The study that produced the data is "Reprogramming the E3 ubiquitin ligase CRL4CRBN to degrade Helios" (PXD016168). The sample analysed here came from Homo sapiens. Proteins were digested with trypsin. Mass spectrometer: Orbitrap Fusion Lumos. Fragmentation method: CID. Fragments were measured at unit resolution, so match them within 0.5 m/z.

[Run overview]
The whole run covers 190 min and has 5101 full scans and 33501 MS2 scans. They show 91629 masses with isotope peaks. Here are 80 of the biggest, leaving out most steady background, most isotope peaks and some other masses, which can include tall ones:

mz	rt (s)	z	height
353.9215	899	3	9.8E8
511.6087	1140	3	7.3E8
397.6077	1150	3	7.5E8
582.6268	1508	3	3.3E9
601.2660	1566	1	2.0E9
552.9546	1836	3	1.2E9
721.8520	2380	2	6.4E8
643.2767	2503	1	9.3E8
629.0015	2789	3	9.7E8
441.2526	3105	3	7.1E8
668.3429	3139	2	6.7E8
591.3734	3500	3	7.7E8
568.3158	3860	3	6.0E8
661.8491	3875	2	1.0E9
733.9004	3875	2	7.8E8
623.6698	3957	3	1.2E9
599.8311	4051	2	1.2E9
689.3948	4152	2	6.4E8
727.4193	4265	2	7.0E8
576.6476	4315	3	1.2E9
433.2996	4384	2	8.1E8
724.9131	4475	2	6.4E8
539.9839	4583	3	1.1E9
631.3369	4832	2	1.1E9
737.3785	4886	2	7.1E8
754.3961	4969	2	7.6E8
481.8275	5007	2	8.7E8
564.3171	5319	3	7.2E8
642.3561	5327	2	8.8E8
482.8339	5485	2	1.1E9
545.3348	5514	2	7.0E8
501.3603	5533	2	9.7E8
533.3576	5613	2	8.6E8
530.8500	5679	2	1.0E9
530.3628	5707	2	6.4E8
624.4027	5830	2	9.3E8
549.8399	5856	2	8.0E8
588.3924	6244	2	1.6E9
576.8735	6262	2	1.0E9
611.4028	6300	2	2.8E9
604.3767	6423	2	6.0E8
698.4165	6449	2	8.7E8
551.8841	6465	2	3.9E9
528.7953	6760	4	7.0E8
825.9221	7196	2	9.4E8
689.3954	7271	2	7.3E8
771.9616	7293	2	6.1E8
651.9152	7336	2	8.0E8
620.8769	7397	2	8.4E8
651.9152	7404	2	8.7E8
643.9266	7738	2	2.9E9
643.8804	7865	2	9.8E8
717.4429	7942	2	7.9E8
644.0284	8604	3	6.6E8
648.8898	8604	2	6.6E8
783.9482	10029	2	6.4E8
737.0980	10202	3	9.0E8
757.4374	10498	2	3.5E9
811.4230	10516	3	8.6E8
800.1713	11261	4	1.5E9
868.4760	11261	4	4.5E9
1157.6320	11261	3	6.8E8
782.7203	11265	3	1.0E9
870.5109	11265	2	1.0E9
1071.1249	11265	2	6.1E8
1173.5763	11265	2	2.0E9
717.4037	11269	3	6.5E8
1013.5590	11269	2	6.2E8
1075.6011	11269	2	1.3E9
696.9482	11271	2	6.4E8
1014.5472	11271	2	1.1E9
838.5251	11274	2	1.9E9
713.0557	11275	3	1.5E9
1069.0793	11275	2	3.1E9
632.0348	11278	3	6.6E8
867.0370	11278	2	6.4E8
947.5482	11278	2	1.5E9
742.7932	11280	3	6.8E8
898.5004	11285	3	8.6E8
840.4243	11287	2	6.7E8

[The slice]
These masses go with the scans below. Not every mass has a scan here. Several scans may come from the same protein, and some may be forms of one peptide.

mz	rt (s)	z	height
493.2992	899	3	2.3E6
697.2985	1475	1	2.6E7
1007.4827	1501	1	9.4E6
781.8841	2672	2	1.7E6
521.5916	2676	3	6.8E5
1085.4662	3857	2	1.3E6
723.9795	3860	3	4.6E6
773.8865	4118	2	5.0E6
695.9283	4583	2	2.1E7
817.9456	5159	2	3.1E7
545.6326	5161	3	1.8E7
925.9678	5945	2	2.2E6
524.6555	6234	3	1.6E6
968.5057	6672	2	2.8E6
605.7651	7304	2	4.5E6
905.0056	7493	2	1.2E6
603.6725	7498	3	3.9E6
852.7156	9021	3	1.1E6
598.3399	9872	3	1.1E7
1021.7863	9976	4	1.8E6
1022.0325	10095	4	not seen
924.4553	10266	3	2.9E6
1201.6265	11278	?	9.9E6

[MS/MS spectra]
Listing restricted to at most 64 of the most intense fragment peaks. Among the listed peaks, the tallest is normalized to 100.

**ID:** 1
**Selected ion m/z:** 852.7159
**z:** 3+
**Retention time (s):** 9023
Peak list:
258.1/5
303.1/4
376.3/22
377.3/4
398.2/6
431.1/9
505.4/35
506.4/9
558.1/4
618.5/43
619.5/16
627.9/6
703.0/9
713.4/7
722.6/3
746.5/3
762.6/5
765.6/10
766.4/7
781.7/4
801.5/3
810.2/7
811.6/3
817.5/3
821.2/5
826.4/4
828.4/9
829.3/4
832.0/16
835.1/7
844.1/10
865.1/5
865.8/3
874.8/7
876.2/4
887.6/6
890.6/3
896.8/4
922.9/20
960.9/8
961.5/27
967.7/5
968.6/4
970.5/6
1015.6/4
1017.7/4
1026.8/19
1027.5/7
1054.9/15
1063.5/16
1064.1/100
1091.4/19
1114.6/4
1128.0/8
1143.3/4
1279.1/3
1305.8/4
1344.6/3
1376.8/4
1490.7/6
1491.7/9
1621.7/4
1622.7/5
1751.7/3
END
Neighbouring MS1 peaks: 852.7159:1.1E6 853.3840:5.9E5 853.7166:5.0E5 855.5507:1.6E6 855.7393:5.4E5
Identified fragments:
618.5 y3
505.4 y2
376.3 y1
922.9 y14^2
1026.8 b18^2
619.5 y3 13C
1063.5 y17^2
1054.9 y17-H2O^2 or y17-NH3^2
765.6 y4
844.1 b15-H2O^2
828.4 b7
431.1 b3
506.4 y2 13C
766.4 y4 13C
967.7 y6
865.1 y13^2
303.1 b2
829.3 b7 13C
968.6 y6 13C
1114.6 y7
377.3 y1 13C
722.6 y10^2
Proposed peptide: [Acetyl]-MEQPGQDPTSDDVM[Oxidation]DSFLEK[TMT6plex] (very high)

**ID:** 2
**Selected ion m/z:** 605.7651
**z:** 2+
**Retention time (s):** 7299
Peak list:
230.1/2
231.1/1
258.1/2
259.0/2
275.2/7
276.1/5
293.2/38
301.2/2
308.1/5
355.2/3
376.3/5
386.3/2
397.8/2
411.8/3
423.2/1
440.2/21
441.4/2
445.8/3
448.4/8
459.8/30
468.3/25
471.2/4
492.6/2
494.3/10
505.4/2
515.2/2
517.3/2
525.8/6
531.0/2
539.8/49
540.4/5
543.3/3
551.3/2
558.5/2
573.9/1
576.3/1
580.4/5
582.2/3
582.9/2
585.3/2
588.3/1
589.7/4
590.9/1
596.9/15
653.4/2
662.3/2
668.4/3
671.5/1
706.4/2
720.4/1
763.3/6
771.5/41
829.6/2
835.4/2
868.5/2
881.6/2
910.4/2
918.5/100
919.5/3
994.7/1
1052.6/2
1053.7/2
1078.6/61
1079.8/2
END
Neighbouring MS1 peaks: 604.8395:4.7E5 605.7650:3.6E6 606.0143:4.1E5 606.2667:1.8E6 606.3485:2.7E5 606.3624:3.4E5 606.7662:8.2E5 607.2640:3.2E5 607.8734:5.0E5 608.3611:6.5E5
Identified fragments:
918.5 b5
1078.6 b6
771.5 b4
293.2 y2
440.2 y3
596.9 precursor-H2O^2
448.4 b2
275.2 y2-H2O
763.3 y5
580.4 a3
919.5 b5 13C
910.4 y6
1079.8 b6 13C
Proposed peptide: [TMT6plex]-AFC[Carbamidomethyl]YFC[Carbamidomethyl]N (very high)

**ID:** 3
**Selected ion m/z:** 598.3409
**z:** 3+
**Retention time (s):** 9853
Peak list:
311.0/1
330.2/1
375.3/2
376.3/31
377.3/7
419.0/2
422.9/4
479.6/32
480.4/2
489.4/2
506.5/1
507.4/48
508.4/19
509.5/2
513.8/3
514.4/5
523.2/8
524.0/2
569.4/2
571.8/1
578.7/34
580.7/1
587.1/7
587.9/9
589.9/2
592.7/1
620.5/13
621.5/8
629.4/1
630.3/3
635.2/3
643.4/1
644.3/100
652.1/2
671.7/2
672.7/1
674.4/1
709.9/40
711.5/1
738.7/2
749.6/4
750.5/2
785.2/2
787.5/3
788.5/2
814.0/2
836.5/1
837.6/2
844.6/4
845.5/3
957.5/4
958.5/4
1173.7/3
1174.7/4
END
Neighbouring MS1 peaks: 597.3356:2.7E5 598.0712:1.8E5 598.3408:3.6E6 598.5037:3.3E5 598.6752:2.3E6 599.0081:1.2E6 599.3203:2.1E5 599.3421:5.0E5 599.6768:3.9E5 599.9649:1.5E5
Identified fragments:
644.3 b10^2
507.4 y2
578.7 b9-H2O^2
479.6 b7^2
376.3 y1
508.4 y2 13C
620.5 y3
523.2 b8^2
377.3 y1 13C
514.4 b3
957.5 b7
749.6 y4
844.6 b6
422.9 b6^2
1173.7 b9
787.5 b5
513.8 b8-H2O^2
489.4 y2-H2O
375.3 y4^2
750.5 y4 13C
Proposed peptide: [TMT6plex]-QGVC[Carbamidomethyl]IGLSEIMK[TMT6plex] (very high)

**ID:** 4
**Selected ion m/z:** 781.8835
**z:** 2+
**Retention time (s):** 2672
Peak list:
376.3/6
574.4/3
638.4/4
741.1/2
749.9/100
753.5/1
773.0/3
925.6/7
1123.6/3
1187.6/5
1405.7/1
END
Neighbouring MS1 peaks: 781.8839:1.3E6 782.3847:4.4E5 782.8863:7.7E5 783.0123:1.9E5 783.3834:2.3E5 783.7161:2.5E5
Identified fragments:
925.6 b6
376.3 y1
1187.6 b8
638.4 y3
773.0 precursor-H2O^2
Proposed peptide: [TMT6plex]-SLC[Carbamidomethyl]YGDM[Oxidation]DK[TMT6plex] (high)

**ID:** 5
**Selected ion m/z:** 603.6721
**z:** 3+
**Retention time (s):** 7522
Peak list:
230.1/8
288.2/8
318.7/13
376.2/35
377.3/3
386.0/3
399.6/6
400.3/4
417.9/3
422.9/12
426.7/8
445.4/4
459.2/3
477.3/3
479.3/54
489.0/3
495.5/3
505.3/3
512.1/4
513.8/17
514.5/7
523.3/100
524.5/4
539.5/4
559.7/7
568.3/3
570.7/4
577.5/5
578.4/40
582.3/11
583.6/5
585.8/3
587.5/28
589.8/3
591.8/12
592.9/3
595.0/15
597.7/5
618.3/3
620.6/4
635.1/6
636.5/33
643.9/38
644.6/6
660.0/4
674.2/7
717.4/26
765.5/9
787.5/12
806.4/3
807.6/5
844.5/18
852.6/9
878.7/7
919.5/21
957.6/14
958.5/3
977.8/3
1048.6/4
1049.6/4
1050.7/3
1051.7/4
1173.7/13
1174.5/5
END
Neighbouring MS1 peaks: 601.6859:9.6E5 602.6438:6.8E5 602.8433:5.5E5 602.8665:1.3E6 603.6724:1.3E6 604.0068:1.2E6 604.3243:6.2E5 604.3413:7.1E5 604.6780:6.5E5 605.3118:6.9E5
Compared with scan 3, the neutral mass is about 15.99 Da heavier. Shared peaks include scan 3's b5, b6, b6^2, b7, b7^2, b9, b10^2 and y1. Shifted by that mass: that scan's y2 to 523.3, y3 to 636.5, y4 to 765.5.
Identified fragments:
523.3 y2
479.3 b7^2
578.4 b9-H2O^2
643.9 b10^2
376.2 y1
636.5 y3
587.5 b9^2
717.4 b11^2 or y11-H2O^2
844.5 b6
513.8 b8-H2O^2
957.6 b7
1173.7 b9
318.7 y3^2
787.5 b5
422.9 b6^2
852.6 y5
765.5 y4
514.5 b3
1174.5 b9 13C
524.5 y2 13C
512.1 y7^2
958.5 b7 13C
377.3 y1 13C
568.3 y8^2
505.3 y2-H2O
Proposed peptide: [TMT6plex]-QGVC[Carbamidomethyl]IGLSEIM[Oxidation]K[TMT6plex] (very high)

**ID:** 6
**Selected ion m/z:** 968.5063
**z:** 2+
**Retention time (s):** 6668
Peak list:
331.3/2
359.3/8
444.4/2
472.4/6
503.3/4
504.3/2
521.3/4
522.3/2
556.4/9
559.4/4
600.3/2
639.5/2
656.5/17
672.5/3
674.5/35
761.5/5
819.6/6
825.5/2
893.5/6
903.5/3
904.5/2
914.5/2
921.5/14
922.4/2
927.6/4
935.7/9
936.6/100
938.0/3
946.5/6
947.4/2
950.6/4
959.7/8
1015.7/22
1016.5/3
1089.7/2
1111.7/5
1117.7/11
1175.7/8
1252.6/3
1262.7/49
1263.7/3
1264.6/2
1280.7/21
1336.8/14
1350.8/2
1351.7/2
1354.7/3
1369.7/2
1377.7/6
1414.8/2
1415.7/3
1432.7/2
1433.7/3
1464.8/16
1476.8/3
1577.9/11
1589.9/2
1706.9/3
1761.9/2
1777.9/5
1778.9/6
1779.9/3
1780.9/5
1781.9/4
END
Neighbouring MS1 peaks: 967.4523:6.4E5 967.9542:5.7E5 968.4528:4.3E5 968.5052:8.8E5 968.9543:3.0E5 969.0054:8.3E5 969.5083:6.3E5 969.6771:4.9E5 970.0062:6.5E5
Identified fragments:
1262.7 y11
674.5 b4
1015.7 y9
1280.7 b9
656.5 y6 or b4-H2O
1464.8 y13
921.5 b6
1577.9 y14
1117.7 b8
959.7 precursor-H2O^2
359.3 b1
1175.7 y10
819.6 y7
472.4 b2
893.5 a6
761.5 b5
1252.6 a9
1263.7 y11 13C
1476.8 b11
1016.5 y9 13C
903.5 b6-H2O
1589.9 b12
639.5 y6-NH3
1761.9 b14
331.3 a1
922.4 b6 13C
444.4 a2
Proposed peptide: [TMT6plex]-EISDSC[Carbamidomethyl]PVYPVITAR (very high)

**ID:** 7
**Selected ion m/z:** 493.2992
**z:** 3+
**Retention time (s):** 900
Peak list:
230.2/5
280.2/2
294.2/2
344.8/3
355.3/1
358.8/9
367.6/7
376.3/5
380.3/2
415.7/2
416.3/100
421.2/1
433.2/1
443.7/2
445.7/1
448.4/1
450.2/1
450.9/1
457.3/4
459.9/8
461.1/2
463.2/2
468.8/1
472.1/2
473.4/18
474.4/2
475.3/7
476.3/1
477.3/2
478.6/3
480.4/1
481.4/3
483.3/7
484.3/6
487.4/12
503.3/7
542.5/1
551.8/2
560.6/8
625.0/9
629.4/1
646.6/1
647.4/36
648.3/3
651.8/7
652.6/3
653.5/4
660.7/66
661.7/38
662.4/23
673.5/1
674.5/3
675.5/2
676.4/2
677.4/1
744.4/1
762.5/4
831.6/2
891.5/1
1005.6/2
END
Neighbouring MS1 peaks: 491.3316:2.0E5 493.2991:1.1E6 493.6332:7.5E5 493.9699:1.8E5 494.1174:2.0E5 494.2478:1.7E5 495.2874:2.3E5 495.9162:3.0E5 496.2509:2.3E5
Identified fragments:
416.3 b3^2
647.4 y4
473.4 y2
487.4 precursor-H2O^3
358.8 b2^2
459.9 b4^2
503.3 b5^2
376.3 y1
762.5 y5
648.3 y4 13C
831.6 b3
474.4 y2 13C
891.5 y6
Proposed peptide: [TMT6plex]-K[TMT6plex]EDSSPK[TMT6plex] (very high)

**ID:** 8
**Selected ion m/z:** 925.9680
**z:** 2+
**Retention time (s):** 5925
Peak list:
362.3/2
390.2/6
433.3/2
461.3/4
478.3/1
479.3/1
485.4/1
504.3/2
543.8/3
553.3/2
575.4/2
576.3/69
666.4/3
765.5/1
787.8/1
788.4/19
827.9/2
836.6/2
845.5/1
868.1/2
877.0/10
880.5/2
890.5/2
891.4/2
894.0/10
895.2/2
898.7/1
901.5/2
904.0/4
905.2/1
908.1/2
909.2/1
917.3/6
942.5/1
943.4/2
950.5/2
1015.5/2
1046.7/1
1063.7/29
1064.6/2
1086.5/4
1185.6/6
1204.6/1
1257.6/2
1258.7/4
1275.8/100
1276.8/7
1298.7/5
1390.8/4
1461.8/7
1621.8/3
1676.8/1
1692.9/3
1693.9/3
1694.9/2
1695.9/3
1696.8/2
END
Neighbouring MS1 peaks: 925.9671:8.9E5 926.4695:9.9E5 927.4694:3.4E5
Identified fragments:
1275.8 y11
576.3 b3
1063.7 y9
788.4 b5
1276.8 y11 13C
1185.6 b9
1298.7 b10
1390.8 y12
1258.7 y11-NH3
1086.5 b8
461.3 b2
666.4 y5
1015.5 b7
553.3 y4
950.5 y8
1064.6 y9 13C
901.5 b6
362.3 a1
433.3 a2
765.5 y6
1676.8 b13
Proposed peptide: [TMT6plex]-C[Carbamidomethyl]ADPDLNAVLYTNR (very high)

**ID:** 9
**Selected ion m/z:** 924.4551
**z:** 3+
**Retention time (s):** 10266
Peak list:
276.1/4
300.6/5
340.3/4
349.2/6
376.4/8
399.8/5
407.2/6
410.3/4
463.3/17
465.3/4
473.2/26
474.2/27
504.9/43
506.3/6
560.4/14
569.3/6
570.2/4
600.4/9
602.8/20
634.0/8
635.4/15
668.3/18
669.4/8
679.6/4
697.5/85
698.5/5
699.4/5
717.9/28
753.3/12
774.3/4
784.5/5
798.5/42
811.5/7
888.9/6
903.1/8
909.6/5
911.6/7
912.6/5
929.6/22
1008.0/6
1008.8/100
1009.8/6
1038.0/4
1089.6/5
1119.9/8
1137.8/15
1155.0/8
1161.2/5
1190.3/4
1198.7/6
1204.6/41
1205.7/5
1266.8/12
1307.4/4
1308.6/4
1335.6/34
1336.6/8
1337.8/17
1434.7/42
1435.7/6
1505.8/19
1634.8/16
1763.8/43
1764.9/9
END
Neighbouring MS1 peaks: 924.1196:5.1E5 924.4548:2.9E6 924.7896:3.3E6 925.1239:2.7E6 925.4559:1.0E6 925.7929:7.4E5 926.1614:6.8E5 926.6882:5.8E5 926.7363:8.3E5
Identified fragments:
1008.8 y7
697.5 y4
504.9 y7^2
1763.8 b12
798.5 y5 or b4
1434.7 b9
1204.6 b7
1335.6 b8
717.9 b9^2
929.6 b5
602.8 b7^2
1505.8 b10
668.3 b8^2
1337.8 y10
463.3 y2
1634.8 b11
1137.8 y8
635.4 b3
1266.8 y9
753.3 b10^2
1764.9 b12 13C
600.4 y3
376.4 y1
634.0 y9^2
1155.0 b17^2
1336.6 b8 13C
911.6 y6
1198.7 b18^2
349.2 y4^2
1435.7 b9 13C
1009.8 y7 13C
506.3 b2
569.3 y8^2
1089.6 b6
784.5 y12^2
1205.7 b7 13C
698.5 y4 13C
465.3 b5^2
679.6 y4-H2O
1038.0 b15^2
Proposed peptide: [TMT6plex]-YIEYMC[Carbamidomethyl]DMVAEEPITPHSK[TMT6plex] (very high)

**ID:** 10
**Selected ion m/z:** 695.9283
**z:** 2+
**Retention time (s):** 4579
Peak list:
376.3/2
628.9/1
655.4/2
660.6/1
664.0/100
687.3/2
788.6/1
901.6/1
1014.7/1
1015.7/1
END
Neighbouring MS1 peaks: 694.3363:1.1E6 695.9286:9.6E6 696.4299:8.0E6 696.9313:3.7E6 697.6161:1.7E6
Identified fragments:
687.3 precursor-H2O^2
376.3 y1
1015.7 b7
901.6 y6
788.6 y5
Proposed peptide: [TMT6plex]-M[Oxidation]LLQNAVK[TMT6plex] (high)

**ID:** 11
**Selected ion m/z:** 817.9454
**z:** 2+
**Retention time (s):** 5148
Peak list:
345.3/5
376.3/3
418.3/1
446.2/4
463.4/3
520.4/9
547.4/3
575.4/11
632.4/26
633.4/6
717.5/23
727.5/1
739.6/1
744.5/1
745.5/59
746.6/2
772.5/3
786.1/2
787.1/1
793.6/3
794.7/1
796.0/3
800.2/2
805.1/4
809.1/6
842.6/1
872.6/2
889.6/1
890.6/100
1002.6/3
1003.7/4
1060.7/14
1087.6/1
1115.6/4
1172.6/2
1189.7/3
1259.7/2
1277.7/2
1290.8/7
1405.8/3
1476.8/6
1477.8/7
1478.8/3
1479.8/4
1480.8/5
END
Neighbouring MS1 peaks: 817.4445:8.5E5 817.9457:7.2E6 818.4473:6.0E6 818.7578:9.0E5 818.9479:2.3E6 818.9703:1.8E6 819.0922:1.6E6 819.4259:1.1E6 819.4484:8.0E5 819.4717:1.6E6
Identified fragments:
890.6 y6
745.5 b5
632.4 b4
717.5 a5
1060.7 y8
575.4 b3
520.4 y3
1290.8 y10
809.1 precursor-H2O^2
345.3 b1
1115.6 b8
1003.7 y7
793.6 y5
1189.7 y9
1002.6 b7
376.3 y1
547.4 a3
463.4 y2
1259.7 b10
746.6 b5 13C
872.6 y6-H2O
794.7 y5 13C
842.6 b6
Proposed peptide: [TMT6plex]-DTEGIPC[Carbamidomethyl]LGSK[TMT6plex] (very high)

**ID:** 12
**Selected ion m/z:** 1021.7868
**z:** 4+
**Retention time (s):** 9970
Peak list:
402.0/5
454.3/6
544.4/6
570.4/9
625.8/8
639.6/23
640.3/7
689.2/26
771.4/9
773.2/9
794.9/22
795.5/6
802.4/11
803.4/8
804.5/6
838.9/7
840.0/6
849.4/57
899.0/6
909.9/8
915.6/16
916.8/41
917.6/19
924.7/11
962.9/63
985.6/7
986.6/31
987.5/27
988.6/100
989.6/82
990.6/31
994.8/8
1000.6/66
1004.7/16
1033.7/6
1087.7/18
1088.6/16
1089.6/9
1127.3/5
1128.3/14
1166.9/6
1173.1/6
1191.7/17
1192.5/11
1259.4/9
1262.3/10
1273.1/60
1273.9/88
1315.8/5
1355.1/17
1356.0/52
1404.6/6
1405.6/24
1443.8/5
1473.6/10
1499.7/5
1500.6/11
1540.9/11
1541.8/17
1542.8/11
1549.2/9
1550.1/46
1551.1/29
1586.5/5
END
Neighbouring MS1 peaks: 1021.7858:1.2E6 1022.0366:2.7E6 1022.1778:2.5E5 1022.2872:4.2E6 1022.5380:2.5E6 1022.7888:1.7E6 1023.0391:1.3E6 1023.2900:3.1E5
Identified fragments:
988.6 y10
1273.1 b22^2
1550.1 y29^2
916.8 b16^2
986.6 b8
689.2 b12^2
639.6 b11^2
794.9 b21^3
1087.7 y11
1355.1 y25^2
1004.7 b18-H2O^2
915.6 b7
1088.6 y11 13C
1540.9 y15
802.4 b6
1549.2 b27^2
771.4 y15^2
570.4 y6
1033.7 y29^3
1404.6 y26^2
544.4 y11^2
1499.7 b26^2
1443.8 y14
1127.3 y21^2
Proposed peptide: [TMT6plex]-DSQNGAIAPGHVSVIRPPQNLYPENIVPSFSPGPSGR (high)

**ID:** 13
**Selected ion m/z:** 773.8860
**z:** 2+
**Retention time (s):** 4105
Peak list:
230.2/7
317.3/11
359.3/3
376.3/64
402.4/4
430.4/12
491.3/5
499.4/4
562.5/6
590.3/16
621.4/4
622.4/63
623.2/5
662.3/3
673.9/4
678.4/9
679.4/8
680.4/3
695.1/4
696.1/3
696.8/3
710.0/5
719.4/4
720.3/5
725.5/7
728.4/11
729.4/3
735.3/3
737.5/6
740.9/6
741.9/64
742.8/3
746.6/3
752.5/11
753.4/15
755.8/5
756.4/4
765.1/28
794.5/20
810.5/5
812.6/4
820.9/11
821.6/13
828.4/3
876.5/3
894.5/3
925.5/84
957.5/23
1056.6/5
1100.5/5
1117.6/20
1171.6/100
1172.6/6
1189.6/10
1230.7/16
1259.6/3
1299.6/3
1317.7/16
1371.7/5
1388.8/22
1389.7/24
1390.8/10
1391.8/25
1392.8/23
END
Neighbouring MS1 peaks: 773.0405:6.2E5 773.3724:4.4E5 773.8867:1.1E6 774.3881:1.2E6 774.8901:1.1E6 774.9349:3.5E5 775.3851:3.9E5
Compared with scan 4, this peptide measures about 16.00 Da lighter. Recurring here: that scan's b6 and y1. Moved by the same mass: scan 4's b8 to 1171.6, y3 to 622.4.
Identified fragments:
1171.6 b8
925.5 b6
376.3 y1
622.4 y3
765.1 precursor-H2O^2
957.5 y6
794.5 y5
1117.6 y7
590.3 b3
1230.7 y8
753.4 b4
430.4 b2
317.3 b1
725.5 a4
737.5 y4
562.5 a3
1172.6 b8 13C
720.3 y4-NH3
1056.6 b7
491.3 y2
1100.5 y7-NH3
810.5 b5
719.4 y4-H2O
402.4 a2
359.3 y1-NH3
Proposed peptide: [TMT6plex]-SLC[Carbamidomethyl]YGDMDK[TMT6plex] (very high)

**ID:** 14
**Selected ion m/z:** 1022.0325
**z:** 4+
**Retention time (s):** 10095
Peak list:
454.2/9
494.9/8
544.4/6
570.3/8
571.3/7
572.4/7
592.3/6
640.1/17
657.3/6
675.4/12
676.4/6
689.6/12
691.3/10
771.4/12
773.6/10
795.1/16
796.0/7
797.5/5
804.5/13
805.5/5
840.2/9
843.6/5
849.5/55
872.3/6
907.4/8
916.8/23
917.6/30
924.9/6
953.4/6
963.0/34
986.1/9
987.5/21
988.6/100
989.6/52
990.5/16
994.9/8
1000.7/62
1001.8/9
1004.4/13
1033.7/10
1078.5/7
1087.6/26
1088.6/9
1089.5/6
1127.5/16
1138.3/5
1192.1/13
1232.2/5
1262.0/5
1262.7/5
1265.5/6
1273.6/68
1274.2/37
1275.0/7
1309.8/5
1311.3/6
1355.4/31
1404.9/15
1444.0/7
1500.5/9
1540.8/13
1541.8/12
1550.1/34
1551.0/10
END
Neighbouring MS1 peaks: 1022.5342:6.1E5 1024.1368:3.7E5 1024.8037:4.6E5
Compared with scan 12, this peptide measures about 0.98 Da heavier. Recurring here: scan 12's b22^2, y6, y10, y11, y11^2, y15, y21^2 and y29^2.
Identified fragments:
988.6 y10
1273.6 b22^2
849.5 b22^3
989.6 y10 13C
1550.1 y29^2
1087.6 y11
987.5 b8
640.1 b11^2
1127.5 y21^2
795.1 b21^3
1192.1 b21^2
1540.8 y15
804.5 y8
689.6 b12^2
675.4 b4
1541.8 y15 13C
1033.7 y29^3 or b27^3
1088.6 y11 13C
570.3 y6
494.9 y10^2
1311.3 y24^2
676.4 b4 13C
544.4 y11^2
805.5 y8 13C
1262.0 y23^2
Proposed peptide: [TMT6plex]-DSQN[Deamidated]GAIAPGHVSVIRPPQNLYPENIVPSFSPGPSGR (high); or [TMT6plex]-DSQ[Deamidated]NGAIAPGHVSVIRPPQNLYPENIVPSFSPGPSGR (very low)

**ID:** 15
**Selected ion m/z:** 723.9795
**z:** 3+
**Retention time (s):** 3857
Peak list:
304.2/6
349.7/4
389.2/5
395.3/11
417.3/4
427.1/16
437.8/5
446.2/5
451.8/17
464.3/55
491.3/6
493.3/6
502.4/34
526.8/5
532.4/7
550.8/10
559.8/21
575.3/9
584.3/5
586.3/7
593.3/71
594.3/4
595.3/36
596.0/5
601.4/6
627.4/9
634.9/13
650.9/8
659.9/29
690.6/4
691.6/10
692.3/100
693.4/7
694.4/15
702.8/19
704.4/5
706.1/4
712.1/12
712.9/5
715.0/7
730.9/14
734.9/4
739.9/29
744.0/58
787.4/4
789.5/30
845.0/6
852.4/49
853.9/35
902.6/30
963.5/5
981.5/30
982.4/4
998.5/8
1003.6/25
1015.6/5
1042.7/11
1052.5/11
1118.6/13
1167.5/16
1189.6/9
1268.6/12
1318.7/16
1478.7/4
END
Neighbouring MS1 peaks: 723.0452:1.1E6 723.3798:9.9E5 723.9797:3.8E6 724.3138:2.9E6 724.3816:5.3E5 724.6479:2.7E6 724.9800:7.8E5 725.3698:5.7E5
Identified fragments:
692.3 y5 or b4
593.3 y4
464.3 y3
852.4 y6
595.3 b9^2
853.9 b13^2
502.4 b7^2
902.6 b6
789.5 b12^2 or b5
981.5 y7
659.9 b10^2
739.9 y12^2 or b11^2
1003.6 b7
559.8 b8^2
451.8 b6^2
427.1 y6^2
1167.5 y9
1318.7 b10
730.9 b11-H2O^2 or y12-H2O^2
1118.6 b8
634.9 y10^2
1268.6 y10
395.3 b5^2
1052.5 y8
691.6 y11^2
550.8 b8-H2O^2
1189.6 b9
575.3 y4-H2O or y9-H2O^2
998.5 b15^2
650.9 b10-H2O^2
532.4 b3
586.3 b9-H2O^2
845.0 b13-H2O^2
304.2 y2
491.3 y7^2
526.8 y8^2
446.2 y3-H2O
584.3 y9^2
963.5 y7-H2O
594.3 y4 13C
982.4 y7 13C
Proposed peptide: [TMT6plex]-AC[Carbamidomethyl]AC[Carbamidomethyl]PLTDAEC[Carbamidomethyl]VEC[Carbamidomethyl]ER (very high)

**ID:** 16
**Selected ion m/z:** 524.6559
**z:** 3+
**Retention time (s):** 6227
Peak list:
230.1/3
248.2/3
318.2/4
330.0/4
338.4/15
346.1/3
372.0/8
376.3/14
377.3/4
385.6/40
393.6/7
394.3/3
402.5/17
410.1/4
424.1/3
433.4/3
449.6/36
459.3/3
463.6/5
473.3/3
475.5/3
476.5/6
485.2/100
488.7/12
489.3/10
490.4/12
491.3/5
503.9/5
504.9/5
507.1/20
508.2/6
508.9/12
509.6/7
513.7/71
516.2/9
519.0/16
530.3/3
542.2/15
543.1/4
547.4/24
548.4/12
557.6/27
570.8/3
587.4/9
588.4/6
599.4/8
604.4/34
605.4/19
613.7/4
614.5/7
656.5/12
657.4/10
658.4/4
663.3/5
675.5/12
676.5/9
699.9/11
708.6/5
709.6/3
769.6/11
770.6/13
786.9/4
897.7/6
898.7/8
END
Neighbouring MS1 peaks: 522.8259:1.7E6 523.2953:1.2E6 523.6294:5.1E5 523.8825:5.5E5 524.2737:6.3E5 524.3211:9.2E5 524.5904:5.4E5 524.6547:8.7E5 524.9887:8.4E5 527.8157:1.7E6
Identified fragments:
485.2 b7^2
513.7 b8^2
385.6 b5^2
449.6 b6^2
604.4 y4
547.4 y3
402.5 y6^2
519.0 precursor-H2O^3
542.2 b9^2
338.4 y5^2
376.3 y1
656.5 b4
490.4 y2
675.5 y5
769.6 b5
587.4 y4-NH3
897.7 b6
491.3 y2 13C
377.3 y1 13C
530.3 y3-NH3
473.3 y2-NH3
Proposed peptide: [TMT6plex]-AIELIQAGGNK[TMT6plex] (very high)

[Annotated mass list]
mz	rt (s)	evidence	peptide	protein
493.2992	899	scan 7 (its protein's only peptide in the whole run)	[TMT6plex]-K[TMT6plex]EDSSPK[TMT6plex]	AEBP1 (rests on one peptide)
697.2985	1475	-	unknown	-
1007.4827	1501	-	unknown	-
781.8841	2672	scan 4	[TMT6plex]-SLC[Carbamidomethyl]YGDM[Oxidation]DK[TMT6plex]	CPNE3
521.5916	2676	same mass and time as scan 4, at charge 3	[TMT6plex]-SLC[Carbamidomethyl]YGDM[Oxidation]DK[TMT6plex]	CPNE3
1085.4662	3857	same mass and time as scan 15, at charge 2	[TMT6plex]-AC[Carbamidomethyl]AC[Carbamidomethyl]PLTDAEC[Carbamidomethyl]VEC[Carbamidomethyl]ER	ZNF330
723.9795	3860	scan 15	[TMT6plex]-AC[Carbamidomethyl]AC[Carbamidomethyl]PLTDAEC[Carbamidomethyl]VEC[Carbamidomethyl]ER	ZNF330
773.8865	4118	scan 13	[TMT6plex]-SLC[Carbamidomethyl]YGDMDK[TMT6plex]	CPNE3
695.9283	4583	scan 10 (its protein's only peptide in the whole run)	[TMT6plex]-M[Oxidation]LLQNAVK[TMT6plex]	DSCC1 (rests on one peptide)
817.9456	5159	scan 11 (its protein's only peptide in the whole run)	[TMT6plex]-DTEGIPC[Carbamidomethyl]LGSK[TMT6plex]	DNTT (rests on one peptide)
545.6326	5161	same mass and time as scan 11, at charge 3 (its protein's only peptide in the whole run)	[TMT6plex]-DTEGIPC[Carbamidomethyl]LGSK[TMT6plex]	DNTT (rests on one peptide)
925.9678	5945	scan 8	[TMT6plex]-C[Carbamidomethyl]ADPDLNAVLYTNR	TTC4
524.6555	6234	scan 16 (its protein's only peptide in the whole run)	[TMT6plex]-AIELIQAGGNK[TMT6plex]	MAGI3 (rests on one peptide)
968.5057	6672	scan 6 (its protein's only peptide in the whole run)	[TMT6plex]-EISDSC[Carbamidomethyl]PVYPVITAR	ZNF106 (rests on one peptide)
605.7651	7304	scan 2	[TMT6plex]-AFC[Carbamidomethyl]YFC[Carbamidomethyl]N	ZNF330
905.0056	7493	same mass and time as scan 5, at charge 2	[TMT6plex]-QGVC[Carbamidomethyl]IGLSEIM[Oxidation]K[TMT6plex]	GCN1
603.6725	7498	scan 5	[TMT6plex]-QGVC[Carbamidomethyl]IGLSEIM[Oxidation]K[TMT6plex]	GCN1
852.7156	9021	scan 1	[Acetyl]-MEQPGQDPTSDDVM[Oxidation]DSFLEK[TMT6plex]	TTC4
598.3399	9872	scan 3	[TMT6plex]-QGVC[Carbamidomethyl]IGLSEIMK[TMT6plex]	GCN1
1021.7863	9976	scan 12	[TMT6plex]-DSQNGAIAPGHVSVIRPPQNLYPENIVPSFSPGPSGR	TRAFD1
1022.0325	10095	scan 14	[TMT6plex]-DSQN[Deamidated]GAIAPGHVSVIRPPQNLYPENIVPSFSPGPSGR (site uncertain)	TRAFD1
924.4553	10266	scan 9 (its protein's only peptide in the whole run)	[TMT6plex]-YIEYMC[Carbamidomethyl]DMVAEEPITPHSK[TMT6plex]	GAK (rests on one peptide)
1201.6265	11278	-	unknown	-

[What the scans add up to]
- Scans 1 and 8: 2 peptides of Tetratricopeptide repeat protein 4 (TTC4, O95801). These scans cover residues 1-20 and 110-123 of its 387 residues.
- Scans 2 and 15: 2 peptides of Zinc finger protein 330 (ZNF330, Q9Y3S2). These scans cover residues 53-59 and 119-134 of its 320 residues.